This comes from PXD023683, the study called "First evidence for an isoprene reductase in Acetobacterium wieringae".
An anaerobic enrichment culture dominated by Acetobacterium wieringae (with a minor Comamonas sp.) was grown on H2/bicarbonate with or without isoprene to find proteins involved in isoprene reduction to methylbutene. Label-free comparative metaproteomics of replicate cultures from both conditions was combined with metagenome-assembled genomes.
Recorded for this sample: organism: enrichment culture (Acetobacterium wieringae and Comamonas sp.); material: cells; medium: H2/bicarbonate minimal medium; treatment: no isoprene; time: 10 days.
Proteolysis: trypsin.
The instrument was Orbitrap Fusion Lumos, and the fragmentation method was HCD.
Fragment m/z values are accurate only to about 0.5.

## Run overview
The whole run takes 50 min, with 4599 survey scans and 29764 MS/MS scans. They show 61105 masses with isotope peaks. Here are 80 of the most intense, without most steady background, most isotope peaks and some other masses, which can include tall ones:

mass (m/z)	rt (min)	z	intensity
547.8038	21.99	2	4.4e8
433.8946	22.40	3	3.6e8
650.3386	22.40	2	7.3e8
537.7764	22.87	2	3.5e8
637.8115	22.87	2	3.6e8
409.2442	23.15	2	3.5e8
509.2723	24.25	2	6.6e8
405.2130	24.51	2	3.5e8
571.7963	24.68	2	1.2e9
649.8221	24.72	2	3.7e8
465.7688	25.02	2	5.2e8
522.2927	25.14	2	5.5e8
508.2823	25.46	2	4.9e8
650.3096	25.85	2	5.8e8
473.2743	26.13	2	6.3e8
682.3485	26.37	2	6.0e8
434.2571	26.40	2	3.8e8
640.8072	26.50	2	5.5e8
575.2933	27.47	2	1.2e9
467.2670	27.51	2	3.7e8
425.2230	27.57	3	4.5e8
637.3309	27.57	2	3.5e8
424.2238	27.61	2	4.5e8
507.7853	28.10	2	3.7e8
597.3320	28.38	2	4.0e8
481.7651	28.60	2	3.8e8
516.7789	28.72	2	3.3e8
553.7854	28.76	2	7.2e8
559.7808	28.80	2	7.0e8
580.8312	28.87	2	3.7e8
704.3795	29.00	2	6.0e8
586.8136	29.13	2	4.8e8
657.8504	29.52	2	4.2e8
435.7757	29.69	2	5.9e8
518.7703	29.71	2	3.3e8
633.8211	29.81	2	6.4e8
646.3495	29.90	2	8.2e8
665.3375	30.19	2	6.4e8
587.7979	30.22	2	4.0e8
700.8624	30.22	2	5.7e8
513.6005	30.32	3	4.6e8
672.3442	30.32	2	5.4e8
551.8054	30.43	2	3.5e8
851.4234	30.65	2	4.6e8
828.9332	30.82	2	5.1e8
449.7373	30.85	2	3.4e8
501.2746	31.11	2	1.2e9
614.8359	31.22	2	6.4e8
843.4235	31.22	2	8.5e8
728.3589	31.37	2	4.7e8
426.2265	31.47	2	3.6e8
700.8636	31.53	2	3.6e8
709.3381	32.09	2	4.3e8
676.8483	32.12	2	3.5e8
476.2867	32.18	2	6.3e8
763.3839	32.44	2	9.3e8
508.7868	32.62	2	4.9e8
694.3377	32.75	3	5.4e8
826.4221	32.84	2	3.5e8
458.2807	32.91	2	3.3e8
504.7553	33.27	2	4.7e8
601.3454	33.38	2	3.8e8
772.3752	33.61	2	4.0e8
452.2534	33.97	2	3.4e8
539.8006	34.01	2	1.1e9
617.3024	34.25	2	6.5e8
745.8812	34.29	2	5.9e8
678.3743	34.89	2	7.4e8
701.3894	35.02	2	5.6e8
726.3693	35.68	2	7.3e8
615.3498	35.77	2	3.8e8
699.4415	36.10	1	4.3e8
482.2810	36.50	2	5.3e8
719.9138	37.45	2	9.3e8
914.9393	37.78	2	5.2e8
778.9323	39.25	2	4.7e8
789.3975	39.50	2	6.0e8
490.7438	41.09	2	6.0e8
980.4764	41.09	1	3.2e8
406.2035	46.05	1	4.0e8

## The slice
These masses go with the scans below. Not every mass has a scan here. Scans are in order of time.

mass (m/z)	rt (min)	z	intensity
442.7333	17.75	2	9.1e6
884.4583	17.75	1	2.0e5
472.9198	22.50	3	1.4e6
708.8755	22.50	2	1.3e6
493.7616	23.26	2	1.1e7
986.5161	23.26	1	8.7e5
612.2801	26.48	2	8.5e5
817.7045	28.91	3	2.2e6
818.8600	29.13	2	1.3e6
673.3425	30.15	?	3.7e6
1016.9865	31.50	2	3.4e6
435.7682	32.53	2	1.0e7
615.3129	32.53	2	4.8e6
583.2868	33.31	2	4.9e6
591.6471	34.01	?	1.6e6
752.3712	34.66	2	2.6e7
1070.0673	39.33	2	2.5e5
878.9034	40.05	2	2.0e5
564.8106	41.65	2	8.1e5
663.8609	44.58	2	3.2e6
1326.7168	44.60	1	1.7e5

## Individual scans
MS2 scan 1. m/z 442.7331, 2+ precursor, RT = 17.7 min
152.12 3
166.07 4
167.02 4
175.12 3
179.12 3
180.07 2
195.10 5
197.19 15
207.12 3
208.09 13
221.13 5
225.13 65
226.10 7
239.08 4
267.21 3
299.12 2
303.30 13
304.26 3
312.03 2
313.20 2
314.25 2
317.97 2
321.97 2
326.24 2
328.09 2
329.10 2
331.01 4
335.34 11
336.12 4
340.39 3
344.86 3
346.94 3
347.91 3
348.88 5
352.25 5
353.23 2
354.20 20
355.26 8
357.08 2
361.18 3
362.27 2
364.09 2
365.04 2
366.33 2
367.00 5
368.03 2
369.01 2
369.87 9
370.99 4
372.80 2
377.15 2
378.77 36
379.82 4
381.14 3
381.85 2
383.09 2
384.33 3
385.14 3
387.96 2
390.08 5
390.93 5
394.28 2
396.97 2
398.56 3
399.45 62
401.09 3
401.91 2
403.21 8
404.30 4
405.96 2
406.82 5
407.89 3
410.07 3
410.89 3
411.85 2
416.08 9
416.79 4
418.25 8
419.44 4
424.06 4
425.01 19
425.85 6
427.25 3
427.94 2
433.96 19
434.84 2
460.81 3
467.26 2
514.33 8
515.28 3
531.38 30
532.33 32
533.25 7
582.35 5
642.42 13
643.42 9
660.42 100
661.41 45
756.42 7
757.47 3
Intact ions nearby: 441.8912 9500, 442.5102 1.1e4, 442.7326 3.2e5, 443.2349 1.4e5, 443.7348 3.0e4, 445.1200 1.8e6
Best candidate: SHEIDRK, 99%
Fragment annotation:
a_2	197.19
b_2-H2O	207.12
b_2-NH3	208.09
b_2	225.13
y_2	303.30
a_3	326.24
b_3	354.20
b_6 2+	369.87
y_6 2+	399.45
y_3	418.25
precursor-H2O 2+	433.96
b_4	467.26
y_4-NH3	514.33
y_4-NH3 isotope	515.28
y_4	531.38
b_5	582.35
y_5-H2O	642.42
y_5	660.42
y_5 isotope	661.41

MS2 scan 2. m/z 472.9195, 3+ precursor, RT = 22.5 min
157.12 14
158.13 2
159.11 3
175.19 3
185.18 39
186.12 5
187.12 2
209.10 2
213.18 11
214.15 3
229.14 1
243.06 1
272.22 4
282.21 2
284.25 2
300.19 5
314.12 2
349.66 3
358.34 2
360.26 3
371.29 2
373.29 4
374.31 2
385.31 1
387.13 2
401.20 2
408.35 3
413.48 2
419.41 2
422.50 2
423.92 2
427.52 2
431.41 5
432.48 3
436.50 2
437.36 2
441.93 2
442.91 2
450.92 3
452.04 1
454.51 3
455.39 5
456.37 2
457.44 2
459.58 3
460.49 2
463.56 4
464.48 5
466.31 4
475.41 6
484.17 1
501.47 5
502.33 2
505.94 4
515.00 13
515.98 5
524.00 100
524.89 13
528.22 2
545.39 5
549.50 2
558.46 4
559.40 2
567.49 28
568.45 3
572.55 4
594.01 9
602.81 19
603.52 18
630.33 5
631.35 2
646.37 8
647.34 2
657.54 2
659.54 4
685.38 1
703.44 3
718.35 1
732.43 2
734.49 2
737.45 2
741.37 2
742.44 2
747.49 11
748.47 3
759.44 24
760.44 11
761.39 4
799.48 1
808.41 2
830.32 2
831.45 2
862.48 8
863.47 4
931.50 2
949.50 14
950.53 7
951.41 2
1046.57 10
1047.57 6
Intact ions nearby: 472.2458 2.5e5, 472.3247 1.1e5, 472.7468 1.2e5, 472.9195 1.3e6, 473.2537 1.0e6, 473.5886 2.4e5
Best candidate: VIASPSDTTNAGRK, 99%
Fragment annotation:
a_2	185.18
b_2	213.18
b_3	284.25
y_3	360.26
y_4	431.41
y_9 2+	475.41
y_10-H2O 2+	515.00
y_10 2+	524.00
y_5	545.39
y_11 2+	567.49
y_12-H2O 2+	594.01
y_12 2+	602.81
y_6	646.37
y_6 isotope	647.34
y_13 2+	659.54
y_7	747.49
y_7 isotope	748.47
y_8	862.48
y_8 isotope	863.47
y_9	949.50
y_9 isotope	950.53
y_10	1046.57
y_10 isotope	1047.57

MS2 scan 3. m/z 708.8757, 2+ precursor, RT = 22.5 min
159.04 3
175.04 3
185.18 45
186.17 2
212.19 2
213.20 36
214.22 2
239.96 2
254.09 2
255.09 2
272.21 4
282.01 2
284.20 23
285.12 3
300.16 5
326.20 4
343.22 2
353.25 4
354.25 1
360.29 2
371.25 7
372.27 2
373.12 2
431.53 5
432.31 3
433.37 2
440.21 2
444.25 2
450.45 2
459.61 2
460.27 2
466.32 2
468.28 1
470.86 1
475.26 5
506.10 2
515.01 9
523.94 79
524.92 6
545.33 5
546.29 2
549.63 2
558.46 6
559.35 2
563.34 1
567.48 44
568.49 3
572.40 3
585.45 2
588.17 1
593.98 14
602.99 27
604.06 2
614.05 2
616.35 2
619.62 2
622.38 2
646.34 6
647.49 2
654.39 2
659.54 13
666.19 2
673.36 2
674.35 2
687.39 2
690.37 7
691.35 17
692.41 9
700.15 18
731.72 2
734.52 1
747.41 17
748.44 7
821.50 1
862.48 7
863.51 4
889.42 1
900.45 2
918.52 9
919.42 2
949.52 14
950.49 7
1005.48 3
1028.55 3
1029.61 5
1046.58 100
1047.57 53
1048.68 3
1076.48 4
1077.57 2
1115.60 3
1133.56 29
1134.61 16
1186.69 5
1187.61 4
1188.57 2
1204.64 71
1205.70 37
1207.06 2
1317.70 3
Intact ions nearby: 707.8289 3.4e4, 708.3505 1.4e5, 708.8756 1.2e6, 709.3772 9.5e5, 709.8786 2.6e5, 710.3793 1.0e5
The same neutral mass as scan 2, at another charge and at about the same time. The peaks in common include that scan's y_8, y_9, y_9 2+, y_10, y_10 2+, y_11 2+, y_12 2+ and y_13 2+.
Best candidate: VIASPSDTTNAGRK, 99%
Fragment annotation:
a_2	185.18
b_2	213.20
b_3	284.20
b_4-H2O	353.25
y_3	360.29
b_4	371.25
b_4 isotope	372.27
y_9 2+	475.26
y_10-H2O 2+	515.01
y_10 2+	523.94
y_5	545.33
y_5 isotope	546.29
y_11 2+	567.48
y_12-H2O 2+	593.98
y_12 2+	602.99
y_6	646.34
y_6 isotope	647.49
y_13 2+	659.54
precursor-H2O 2+	700.15
y_7	747.41
y_7 isotope	748.44
y_8	862.48
y_8 isotope	863.51
y_9	949.52
y_9 isotope	950.49
y_10-H2O	1028.55
y_10	1046.58
y_10 isotope	1047.57
y_11-H2O	1115.60
y_11	1133.56
y_11 isotope	1134.61
y_12-H2O	1186.69
y_12	1204.64
y_12 isotope	1205.70
y_13	1317.70

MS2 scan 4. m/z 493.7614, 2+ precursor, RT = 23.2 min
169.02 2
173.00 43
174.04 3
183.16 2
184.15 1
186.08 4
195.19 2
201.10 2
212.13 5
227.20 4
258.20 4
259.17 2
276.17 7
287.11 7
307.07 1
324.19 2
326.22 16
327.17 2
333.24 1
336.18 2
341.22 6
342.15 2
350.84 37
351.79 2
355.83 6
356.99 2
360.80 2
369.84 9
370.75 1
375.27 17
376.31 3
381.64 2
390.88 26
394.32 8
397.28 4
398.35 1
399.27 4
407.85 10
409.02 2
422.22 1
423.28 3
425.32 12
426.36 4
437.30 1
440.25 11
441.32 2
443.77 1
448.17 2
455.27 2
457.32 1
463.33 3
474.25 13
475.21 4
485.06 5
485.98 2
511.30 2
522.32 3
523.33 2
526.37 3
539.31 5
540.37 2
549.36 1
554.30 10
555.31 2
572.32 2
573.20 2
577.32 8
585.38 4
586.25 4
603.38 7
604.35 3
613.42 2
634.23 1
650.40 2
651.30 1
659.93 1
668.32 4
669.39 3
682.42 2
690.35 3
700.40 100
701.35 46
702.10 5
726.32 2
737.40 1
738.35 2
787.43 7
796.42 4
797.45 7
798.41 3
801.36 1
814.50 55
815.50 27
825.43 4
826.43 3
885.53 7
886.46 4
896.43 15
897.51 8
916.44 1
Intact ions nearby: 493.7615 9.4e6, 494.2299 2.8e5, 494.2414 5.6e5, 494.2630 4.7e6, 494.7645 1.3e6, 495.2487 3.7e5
Best candidate: TANPEVVEK, 99%
Fragment annotation:
b_2	173.00
y_2-H2O	258.20
y_2	276.17
b_3	287.11
y_6 2+	350.84
y_3	375.27
y_3 isotope	376.31
y_7 2+	407.85
y_4	474.25
y_4 isotope	475.21
y_5-H2O	585.38
y_5	603.38
y_5 isotope	604.35
y_6-H2O	682.42
y_6	700.40
y_6 isotope	701.35
y_7-H2O	796.42
y_7-NH3	797.45
y_7-NH3 isotope	798.41
y_7	814.50
y_7 isotope	815.50
y_8	885.53
y_8 isotope	886.46

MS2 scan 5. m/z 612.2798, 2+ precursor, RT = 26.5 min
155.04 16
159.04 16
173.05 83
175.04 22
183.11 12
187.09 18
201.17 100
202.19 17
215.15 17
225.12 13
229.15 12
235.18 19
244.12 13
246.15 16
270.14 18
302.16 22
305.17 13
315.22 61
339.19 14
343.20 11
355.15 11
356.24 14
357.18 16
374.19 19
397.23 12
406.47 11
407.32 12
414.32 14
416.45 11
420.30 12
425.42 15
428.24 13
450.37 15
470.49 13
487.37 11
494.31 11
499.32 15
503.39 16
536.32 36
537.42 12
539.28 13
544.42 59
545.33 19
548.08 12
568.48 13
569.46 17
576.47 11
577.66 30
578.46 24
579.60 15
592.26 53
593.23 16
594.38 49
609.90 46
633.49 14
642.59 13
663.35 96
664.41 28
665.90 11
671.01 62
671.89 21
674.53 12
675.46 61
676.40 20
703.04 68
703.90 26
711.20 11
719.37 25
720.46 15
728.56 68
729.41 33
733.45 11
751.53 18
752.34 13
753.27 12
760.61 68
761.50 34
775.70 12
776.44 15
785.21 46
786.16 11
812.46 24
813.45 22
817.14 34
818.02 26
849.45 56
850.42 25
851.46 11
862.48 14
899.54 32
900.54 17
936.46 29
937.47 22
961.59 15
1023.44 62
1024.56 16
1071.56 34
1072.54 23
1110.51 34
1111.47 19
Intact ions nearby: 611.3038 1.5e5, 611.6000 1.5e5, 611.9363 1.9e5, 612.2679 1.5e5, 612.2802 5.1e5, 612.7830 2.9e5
Best candidate: LSSSWAGDDSAK, 98%
Fragment annotation:
imm. W	159.04
a_2	173.05
b_2-H2O	183.11
b_2	201.17
b_3-H2O	270.14
y_3	305.17
b_4-H2O	357.18
y_4	420.30
y_8 2+	425.42
y_6	592.26
y_6 isotope	593.23
y_7	663.35
y_7 isotope	664.41
y_8	849.45
y_8 isotope	850.42
y_9	936.46
y_9 isotope	937.47
y_10	1023.44
y_10 isotope	1024.56
y_11	1110.51
y_11 isotope	1111.47

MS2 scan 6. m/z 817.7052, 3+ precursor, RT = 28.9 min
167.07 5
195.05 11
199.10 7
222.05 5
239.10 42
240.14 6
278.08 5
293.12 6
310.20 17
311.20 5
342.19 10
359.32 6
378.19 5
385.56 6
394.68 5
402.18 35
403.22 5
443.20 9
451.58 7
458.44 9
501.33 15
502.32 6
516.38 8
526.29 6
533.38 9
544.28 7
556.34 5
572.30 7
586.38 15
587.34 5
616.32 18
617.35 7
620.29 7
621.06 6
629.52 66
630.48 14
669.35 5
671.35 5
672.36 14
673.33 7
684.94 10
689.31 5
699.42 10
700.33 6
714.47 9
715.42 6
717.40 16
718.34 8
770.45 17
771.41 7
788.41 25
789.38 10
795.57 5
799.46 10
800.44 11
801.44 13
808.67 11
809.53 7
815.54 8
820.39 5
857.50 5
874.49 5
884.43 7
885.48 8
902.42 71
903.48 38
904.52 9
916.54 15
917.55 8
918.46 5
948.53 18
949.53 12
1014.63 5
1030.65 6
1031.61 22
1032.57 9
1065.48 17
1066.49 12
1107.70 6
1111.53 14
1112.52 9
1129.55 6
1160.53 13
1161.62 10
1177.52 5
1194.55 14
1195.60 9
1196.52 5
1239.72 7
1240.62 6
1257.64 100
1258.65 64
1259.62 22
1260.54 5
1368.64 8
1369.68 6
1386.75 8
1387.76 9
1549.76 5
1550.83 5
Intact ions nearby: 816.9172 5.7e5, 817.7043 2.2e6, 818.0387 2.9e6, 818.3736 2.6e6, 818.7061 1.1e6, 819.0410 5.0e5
Best candidate: THYVDTANYEPEDTTKFEYK, 99%
Fragment annotation:
b_2	239.10
y_2	310.20
b_6 2+	359.32
b_7 2+	394.68
b_3	402.18
b_3 isotope	403.22
b_4	501.33
b_4 isotope	502.32
y_8 2+	516.38
b_9 2+	533.38
y_4	586.38
y_4 isotope	587.34
b_5	616.32
b_5 isotope	617.35
y_10 2+	629.52
y_11-H2O 2+	684.94
b_6-H2O	699.42
y_5	714.47
y_5 isotope	715.42
b_6	717.40
b_6 isotope	718.34
b_7-H2O	770.45
b_7-H2O isotope	771.41
b_7	788.41
b_7 isotope	789.38
y_6	815.54
a_8	874.49
b_8-H2O	884.43
b_8-NH3	885.48
b_8	902.42
b_8 isotope	903.48
y_7	916.54
y_7 isotope	917.55
y_8	1031.61
y_8 isotope	1032.57
b_9	1065.48
b_9 isotope	1066.49
y_9	1160.53
y_9 isotope	1161.62
b_10-NH3	1177.52
b_10	1194.55
b_10 isotope	1195.60
y_10	1257.64
y_10 isotope	1258.65
y_11-H2O	1368.64
y_11	1386.75
y_12	1549.76
y_12 isotope	1550.83

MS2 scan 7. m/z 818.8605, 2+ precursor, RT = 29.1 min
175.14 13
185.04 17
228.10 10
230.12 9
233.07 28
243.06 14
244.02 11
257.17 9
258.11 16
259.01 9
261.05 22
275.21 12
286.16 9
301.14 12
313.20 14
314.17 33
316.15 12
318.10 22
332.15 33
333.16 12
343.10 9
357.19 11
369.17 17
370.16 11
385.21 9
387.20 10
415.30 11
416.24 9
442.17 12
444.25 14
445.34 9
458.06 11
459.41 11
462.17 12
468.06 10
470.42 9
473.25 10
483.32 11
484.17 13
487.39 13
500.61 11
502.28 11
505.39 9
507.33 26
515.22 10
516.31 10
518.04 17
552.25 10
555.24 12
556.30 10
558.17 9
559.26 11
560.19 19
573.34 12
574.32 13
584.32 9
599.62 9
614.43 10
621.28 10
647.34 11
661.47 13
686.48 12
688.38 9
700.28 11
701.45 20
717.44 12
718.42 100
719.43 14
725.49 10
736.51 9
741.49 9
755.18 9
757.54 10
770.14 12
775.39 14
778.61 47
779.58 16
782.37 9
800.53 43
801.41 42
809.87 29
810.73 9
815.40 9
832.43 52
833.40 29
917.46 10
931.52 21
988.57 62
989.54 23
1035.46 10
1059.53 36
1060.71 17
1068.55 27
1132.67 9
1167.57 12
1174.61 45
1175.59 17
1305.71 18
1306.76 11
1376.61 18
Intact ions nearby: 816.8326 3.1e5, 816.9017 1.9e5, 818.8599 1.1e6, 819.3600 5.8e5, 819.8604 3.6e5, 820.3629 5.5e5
Best candidate: EMAMDAGVNPNTMQK, 99%
Fragment annotation:
a_2	233.07
b_2-H2O	243.06
y_2-H2O	257.17
b_2	261.05
y_2	275.21
b_3-H2O	314.17
b_3	332.15
y_4	507.33
b_5-H2O	560.19
y_5 or a_6	621.28
y_6	718.42
y_6 isotope	719.43
precursor-H2O 2+	809.87
y_7-NH3	815.40
y_7	832.43
y_7 isotope	833.40
y_8	931.52
y_9	988.57
y_9 isotope	989.54
y_10	1059.53
y_10 isotope	1060.71
y_11	1174.61
y_11 isotope	1175.59
y_12	1305.71
y_12 isotope	1306.76
y_13	1376.61

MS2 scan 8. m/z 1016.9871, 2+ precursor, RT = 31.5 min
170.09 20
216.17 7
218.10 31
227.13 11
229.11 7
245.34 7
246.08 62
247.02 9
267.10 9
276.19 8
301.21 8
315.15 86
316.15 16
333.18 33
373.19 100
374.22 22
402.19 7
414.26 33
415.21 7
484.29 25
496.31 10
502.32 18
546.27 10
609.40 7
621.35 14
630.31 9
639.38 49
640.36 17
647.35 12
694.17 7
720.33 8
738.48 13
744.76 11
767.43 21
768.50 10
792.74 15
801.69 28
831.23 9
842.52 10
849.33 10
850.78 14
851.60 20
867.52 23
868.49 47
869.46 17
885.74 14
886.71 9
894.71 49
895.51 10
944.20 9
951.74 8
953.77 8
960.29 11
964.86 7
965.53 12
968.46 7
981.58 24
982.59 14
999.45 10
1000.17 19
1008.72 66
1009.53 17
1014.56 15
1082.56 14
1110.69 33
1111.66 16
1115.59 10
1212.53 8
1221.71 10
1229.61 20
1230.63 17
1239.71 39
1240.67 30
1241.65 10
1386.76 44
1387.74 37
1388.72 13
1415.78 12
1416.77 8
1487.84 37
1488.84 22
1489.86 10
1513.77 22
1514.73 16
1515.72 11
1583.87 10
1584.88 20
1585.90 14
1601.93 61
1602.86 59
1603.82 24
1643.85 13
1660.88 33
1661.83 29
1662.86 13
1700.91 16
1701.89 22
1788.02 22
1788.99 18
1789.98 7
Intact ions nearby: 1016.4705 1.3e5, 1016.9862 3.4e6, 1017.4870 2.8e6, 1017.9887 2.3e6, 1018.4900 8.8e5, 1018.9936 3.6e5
Best candidate: NMSVNTFEEITKHEPEK, 99%
Fragment annotation:
a_2	218.10
b_2-NH3	229.11
b_2	246.08
y_2	276.19
b_3-H2O	315.15
b_3	333.18
y_3	373.19
y_3 isotope	374.22
b_4-H2O	414.26
y_4-H2O	484.29
y_4	502.32
b_5	546.27
y_5-H2O	621.35
b_6-NH3	630.31
y_5	639.38
y_5 isotope	640.36
b_6	647.35
y_11 2+	694.17
y_6	767.43
y_6 isotope	768.50
y_13 2+	801.69
y_7	868.49
y_7 isotope	869.46
y_15 2+	894.71
y_16 2+	960.29
y_8	981.58
y_8 isotope	982.59
y_9	1110.69
y_9 isotope	1111.66
y_10-H2O	1221.71
y_10	1239.71
y_10 isotope	1240.67
y_11	1386.76
y_11 isotope	1387.74
y_12	1487.84
y_12 isotope	1488.84
b_13-H2O	1513.77
y_13-H2O	1583.87
y_13	1601.93
y_13 isotope	1602.86
b_14-NH3	1643.85
b_14	1660.88
b_14 isotope	1661.83
y_14	1700.91
y_15	1788.02
y_15 isotope	1788.99

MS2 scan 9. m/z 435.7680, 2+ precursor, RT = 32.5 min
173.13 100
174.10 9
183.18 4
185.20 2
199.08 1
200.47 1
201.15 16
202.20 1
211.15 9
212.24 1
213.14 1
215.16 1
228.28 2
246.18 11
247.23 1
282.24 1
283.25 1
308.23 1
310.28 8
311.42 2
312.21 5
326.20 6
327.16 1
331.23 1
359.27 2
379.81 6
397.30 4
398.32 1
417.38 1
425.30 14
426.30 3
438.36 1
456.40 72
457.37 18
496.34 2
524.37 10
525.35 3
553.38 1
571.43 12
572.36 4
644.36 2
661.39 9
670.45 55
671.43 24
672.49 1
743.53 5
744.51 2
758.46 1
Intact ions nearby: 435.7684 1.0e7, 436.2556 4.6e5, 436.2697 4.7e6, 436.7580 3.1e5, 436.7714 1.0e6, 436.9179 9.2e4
Best candidate: SIVDPLVK, 90%
Fragment annotation:
a_2	173.13
b_2-H2O	183.18
b_2	201.15
y_2-H2O	228.28
y_2	246.18
y_3	359.27
b_4-H2O	397.30
b_4-H2O isotope	398.32
y_4	456.40
y_4 isotope	457.37
y_5	571.43
y_5 isotope	572.36
y_6	670.45
y_6 isotope	671.43

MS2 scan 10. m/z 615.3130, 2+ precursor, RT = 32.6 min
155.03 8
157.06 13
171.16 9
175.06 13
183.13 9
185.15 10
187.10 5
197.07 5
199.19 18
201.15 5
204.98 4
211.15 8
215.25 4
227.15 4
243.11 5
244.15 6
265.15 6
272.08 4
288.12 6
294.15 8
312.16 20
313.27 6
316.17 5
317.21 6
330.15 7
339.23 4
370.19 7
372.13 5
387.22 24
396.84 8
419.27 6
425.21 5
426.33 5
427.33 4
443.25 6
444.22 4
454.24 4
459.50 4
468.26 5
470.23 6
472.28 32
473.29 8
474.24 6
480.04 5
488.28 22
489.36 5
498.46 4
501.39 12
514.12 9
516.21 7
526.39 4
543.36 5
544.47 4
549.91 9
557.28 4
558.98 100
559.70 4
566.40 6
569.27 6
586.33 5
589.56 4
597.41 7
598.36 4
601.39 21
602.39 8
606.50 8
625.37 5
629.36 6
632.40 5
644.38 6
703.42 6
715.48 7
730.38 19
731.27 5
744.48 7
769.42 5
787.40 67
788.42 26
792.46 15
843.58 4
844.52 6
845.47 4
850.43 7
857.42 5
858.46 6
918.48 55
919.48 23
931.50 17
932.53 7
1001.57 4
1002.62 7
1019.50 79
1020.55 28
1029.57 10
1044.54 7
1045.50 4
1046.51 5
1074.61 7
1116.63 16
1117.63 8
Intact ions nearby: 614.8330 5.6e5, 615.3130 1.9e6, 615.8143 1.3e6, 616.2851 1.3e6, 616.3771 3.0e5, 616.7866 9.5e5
Best candidate: LPTMGELTPDR, 99%
Fragment annotation:
y_1-H2O	157.06
y_1	175.06
a_2	183.13
b_2	211.15
b_3-H2O	294.15
b_3	312.16
y_3-NH3	370.19
y_3	387.22
b_4-H2O	425.21
b_4	443.25
y_4-H2O	470.23
a_5	472.28
y_4	488.28
y_4 isotope	489.36
y_9-H2O 2+	501.39
y_10-H2O 2+	549.91
y_10 2+	558.98
y_5	601.39
y_5 isotope	602.39
b_6	629.36
y_6	730.38
y_6 isotope	731.27
y_7-H2O	769.42
y_7	787.40
y_7 isotope	788.42
b_8	843.58
y_8	918.48
y_8 isotope	919.48
y_9-H2O	1001.57
y_9	1019.50
y_9 isotope	1020.55
y_10	1116.63
y_10 isotope	1117.63

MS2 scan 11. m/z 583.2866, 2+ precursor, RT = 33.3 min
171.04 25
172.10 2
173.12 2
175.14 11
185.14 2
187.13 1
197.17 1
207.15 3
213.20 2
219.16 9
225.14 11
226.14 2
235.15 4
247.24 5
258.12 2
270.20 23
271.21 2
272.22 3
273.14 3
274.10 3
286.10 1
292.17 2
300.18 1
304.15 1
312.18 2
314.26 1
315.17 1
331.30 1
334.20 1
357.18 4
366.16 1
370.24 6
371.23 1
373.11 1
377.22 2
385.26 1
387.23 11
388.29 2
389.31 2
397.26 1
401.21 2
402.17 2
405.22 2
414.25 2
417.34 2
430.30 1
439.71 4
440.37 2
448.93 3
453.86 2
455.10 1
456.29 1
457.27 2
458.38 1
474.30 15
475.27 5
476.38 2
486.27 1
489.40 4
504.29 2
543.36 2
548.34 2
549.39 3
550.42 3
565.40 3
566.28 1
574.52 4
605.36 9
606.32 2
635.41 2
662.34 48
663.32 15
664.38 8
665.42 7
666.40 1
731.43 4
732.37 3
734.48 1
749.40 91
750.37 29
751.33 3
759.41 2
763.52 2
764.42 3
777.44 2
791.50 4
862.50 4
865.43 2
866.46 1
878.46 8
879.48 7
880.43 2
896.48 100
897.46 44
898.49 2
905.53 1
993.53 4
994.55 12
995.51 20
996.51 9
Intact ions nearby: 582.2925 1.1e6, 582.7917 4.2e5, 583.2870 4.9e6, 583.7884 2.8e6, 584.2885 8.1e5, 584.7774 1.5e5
Best candidate: GLVFSGMSPDR, 99%
Fragment annotation:
b_2	171.04
y_1	175.14
b_3	270.20
y_2-H2O	272.22
y_3-NH3	370.24
y_3-NH3 isotope	371.23
y_3	387.23
y_3 isotope	388.29
a_4	389.31
y_4-NH3	457.27
y_4	474.30
y_4 isotope	475.27
b_5	504.29
y_5	605.36
y_5 isotope	606.32
y_6	662.34
y_6 isotope	663.32
y_7-H2O	731.43
y_7	749.40
y_7 isotope	750.37
y_8-H2O	878.46
y_8	896.48
y_8 isotope	897.46
y_9	995.51
y_9 isotope	996.51

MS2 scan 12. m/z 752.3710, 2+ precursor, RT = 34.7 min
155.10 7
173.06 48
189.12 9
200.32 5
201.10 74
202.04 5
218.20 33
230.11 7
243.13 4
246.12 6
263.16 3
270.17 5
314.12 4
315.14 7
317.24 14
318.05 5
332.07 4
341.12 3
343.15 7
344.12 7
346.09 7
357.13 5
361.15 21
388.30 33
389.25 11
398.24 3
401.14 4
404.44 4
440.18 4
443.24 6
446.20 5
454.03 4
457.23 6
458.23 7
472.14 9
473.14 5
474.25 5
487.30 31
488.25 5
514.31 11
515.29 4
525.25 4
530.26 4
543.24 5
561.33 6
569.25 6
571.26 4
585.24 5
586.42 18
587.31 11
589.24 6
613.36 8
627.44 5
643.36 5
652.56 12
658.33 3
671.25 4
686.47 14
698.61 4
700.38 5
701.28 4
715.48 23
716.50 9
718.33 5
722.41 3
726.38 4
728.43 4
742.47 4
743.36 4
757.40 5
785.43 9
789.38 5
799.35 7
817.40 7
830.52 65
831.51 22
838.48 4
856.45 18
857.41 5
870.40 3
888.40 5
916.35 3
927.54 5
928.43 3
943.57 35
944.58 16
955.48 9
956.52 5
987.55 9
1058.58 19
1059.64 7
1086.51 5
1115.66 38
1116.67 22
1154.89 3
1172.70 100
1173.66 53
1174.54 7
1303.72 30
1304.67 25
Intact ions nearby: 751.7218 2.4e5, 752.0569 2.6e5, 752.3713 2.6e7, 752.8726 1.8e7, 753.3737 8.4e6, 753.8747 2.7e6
Best candidate: AEMGGDLDEVVAVAK, 99%
Fragment annotation:
a_2	173.06
b_2	201.10
y_2	218.20
b_3-H2O	314.12
y_3	317.24
b_3	332.07
a_4	361.15
y_4	388.30
b_5	446.20
y_5	487.30
y_5 isotope	488.25
b_6-H2O	543.24
b_6	561.33
y_6	586.42
y_13 2+	652.56
y_7	715.48
y_7 isotope	716.50
b_8	789.38
y_8	830.52
y_8 isotope	831.51
y_9	943.57
y_9 isotope	944.58
y_10	1058.58
y_10 isotope	1059.64
y_11	1115.66
y_11 isotope	1116.67
y_12	1172.70
y_12 isotope	1173.66
y_13	1303.72
y_13 isotope	1304.67

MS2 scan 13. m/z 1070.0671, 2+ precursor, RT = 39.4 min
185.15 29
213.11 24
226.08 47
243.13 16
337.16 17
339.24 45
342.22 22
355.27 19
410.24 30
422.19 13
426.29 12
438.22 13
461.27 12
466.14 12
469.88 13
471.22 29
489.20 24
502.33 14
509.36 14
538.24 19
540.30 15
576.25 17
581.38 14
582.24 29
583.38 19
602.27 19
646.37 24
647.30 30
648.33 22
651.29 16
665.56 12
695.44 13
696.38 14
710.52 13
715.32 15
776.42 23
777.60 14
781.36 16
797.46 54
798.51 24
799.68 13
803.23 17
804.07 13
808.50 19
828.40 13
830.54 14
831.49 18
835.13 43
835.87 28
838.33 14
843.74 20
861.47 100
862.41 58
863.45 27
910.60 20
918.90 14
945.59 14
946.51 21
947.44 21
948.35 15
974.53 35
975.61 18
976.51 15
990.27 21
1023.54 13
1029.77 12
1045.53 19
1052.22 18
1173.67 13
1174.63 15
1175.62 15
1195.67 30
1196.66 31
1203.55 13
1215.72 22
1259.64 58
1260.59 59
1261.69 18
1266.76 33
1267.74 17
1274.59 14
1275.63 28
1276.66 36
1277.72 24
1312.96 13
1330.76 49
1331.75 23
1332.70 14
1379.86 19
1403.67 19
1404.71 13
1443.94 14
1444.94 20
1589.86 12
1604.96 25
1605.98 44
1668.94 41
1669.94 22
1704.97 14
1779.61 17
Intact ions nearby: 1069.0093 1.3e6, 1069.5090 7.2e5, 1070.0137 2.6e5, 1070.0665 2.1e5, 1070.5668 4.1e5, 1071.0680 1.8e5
Best candidate: VIEEPQLAGDILPM[Oxidation]DELLK, 99%
Fragment annotation:
a_2	185.15
b_2	213.11
b_3	342.22
y_3-H2O	355.27
b_4	471.22
y_4	502.33
a_5	540.30
b_6	696.38
y_15 2+	835.13
y_7	861.47
y_7 isotope	862.41
y_8	974.53
y_8 isotope	975.61
y_11	1259.64
y_12	1330.76
y_12 isotope	1331.75
y_13	1443.94
y_15	1668.94
y_15 isotope	1669.94

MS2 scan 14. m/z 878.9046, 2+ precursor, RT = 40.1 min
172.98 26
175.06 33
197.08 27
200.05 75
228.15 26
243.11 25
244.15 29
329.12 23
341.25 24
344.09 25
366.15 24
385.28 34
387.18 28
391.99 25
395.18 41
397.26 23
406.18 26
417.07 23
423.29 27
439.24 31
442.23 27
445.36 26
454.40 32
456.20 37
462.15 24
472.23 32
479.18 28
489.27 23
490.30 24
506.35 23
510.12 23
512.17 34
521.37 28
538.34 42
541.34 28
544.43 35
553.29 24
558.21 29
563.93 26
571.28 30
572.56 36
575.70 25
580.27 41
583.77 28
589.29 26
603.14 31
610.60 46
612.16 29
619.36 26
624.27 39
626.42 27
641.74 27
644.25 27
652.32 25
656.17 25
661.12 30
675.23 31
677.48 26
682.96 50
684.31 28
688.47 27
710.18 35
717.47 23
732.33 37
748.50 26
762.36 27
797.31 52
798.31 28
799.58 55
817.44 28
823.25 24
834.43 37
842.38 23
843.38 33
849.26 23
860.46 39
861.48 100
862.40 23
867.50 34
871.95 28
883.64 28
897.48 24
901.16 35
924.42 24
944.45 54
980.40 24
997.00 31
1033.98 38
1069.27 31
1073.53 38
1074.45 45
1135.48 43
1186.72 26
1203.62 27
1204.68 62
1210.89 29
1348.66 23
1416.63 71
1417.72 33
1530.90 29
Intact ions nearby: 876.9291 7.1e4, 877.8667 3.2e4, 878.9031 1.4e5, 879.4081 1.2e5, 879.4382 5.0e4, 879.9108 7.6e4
Best candidate: NLLDDIEFSAEDGYR, 99%
Fragment annotation:
y_1	175.06
a_2	200.05
b_2	228.15
b_3	341.25
y_3	395.18
b_4-NH3	439.24
b_4	456.20
y_4	510.12
b_5-H2O	553.29
b_5	571.28
b_6	684.31
y_6	710.18
y_7	797.31
y_7 isotope	798.31
y_8	944.45
y_9	1073.53
y_10	1186.72
y_12	1416.63
y_12 isotope	1417.72

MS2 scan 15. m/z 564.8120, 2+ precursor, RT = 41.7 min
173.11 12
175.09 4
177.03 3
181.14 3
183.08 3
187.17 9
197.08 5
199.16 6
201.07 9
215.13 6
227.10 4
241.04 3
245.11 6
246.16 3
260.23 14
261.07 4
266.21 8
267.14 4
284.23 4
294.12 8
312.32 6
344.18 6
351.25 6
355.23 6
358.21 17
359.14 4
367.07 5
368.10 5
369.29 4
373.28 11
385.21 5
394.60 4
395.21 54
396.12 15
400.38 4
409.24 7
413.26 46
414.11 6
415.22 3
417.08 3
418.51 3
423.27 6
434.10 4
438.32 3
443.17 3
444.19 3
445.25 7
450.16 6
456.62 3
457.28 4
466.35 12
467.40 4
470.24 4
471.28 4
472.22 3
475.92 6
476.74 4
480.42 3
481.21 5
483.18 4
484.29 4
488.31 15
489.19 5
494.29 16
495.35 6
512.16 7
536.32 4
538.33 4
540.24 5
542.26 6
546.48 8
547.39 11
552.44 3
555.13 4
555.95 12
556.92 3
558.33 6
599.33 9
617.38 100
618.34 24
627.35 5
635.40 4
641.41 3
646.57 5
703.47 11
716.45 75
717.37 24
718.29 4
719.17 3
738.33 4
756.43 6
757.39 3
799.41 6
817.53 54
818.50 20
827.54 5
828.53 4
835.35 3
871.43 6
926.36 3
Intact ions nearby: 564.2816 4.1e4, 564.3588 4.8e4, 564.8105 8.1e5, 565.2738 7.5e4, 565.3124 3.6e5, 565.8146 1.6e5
Best candidate: [Gln->pyro-Glu]-QSLTVEDLLK, 99%
Fragment annotation:
b_2-H2O	181.14
b_2	199.16
y_2	260.23
a_3	284.23
b_3-H2O	294.12
y_3	373.28
a_4	385.21
b_4-H2O	395.21
b_4	413.26
b_4 isotope	414.11
y_4-NH3	471.28
y_4	488.31
y_4 isotope	489.19
b_5-H2O	494.29
precursor-H2O 2+	555.95
y_5-H2O	599.33
y_5	617.38
y_5 isotope	618.34
b_6	641.41
y_6	716.45
y_6 isotope	717.37
b_7-H2O	738.33
b_7	756.43
b_7 isotope	757.39
y_7	817.53
y_7 isotope	818.50

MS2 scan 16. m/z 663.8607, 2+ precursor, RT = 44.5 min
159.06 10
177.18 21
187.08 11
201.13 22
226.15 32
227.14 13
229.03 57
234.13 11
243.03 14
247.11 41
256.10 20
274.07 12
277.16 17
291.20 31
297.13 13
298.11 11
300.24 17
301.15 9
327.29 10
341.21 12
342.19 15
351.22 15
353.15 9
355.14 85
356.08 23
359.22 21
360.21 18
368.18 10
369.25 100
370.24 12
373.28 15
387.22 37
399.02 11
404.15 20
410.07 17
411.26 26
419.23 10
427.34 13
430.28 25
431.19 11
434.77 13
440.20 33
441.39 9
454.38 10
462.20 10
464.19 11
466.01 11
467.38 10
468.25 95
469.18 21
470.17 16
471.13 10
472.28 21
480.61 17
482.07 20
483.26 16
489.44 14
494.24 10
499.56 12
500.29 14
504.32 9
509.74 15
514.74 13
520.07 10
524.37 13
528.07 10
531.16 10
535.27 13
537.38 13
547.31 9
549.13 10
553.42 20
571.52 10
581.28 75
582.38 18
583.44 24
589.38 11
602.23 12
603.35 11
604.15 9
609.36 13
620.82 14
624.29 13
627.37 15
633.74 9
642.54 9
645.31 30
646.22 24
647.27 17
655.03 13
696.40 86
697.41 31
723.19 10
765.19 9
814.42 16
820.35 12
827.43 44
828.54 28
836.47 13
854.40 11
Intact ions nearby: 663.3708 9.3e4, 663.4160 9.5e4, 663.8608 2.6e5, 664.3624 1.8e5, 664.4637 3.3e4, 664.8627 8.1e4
Best candidate: IDASIPQEILDL, 99%
Fragment annotation:
a_2	201.13
b_2	229.03
y_2	247.11
b_3	300.24
a_4	359.22
b_4-H2O	369.25
b_4-H2O isotope	370.24
b_4	387.22
a_5	472.28
b_5	500.29
y_5	602.23
precursor-H2O 2+	655.03
y_7	827.43
y_7 isotope	828.54
b_8	854.40

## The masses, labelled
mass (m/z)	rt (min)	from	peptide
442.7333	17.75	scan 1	SHEIDRK
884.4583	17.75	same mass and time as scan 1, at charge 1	SHEIDRK
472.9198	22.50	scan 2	VIASPSDTTNAGRK
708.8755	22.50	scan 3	VIASPSDTTNAGRK
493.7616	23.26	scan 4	TANPEVVEK
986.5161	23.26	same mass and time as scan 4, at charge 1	TANPEVVEK
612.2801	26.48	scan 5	LSSSWAGDDSAK
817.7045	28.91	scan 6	THYVDTANYEPEDTTKFEYK
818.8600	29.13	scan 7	EMAMDAGVNPNTMQK
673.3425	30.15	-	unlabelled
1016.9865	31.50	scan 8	NMSVNTFEEITKHEPEK
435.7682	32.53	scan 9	SIVDPLVK
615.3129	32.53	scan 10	LPTMGELTPDR
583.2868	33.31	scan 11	GLVFSGMSPDR
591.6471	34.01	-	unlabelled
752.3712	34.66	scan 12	AEMGGDLDEVVAVAK
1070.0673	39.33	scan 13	VIEEPQLAGDILPM[Oxidation]DELLK
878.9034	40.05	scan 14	NLLDDIEFSAEDGYR
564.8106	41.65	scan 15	[Gln->pyro-Glu]-QSLTVEDLLK
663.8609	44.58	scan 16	IDASIPQEILDL
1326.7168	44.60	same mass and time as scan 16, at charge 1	IDASIPQEILDL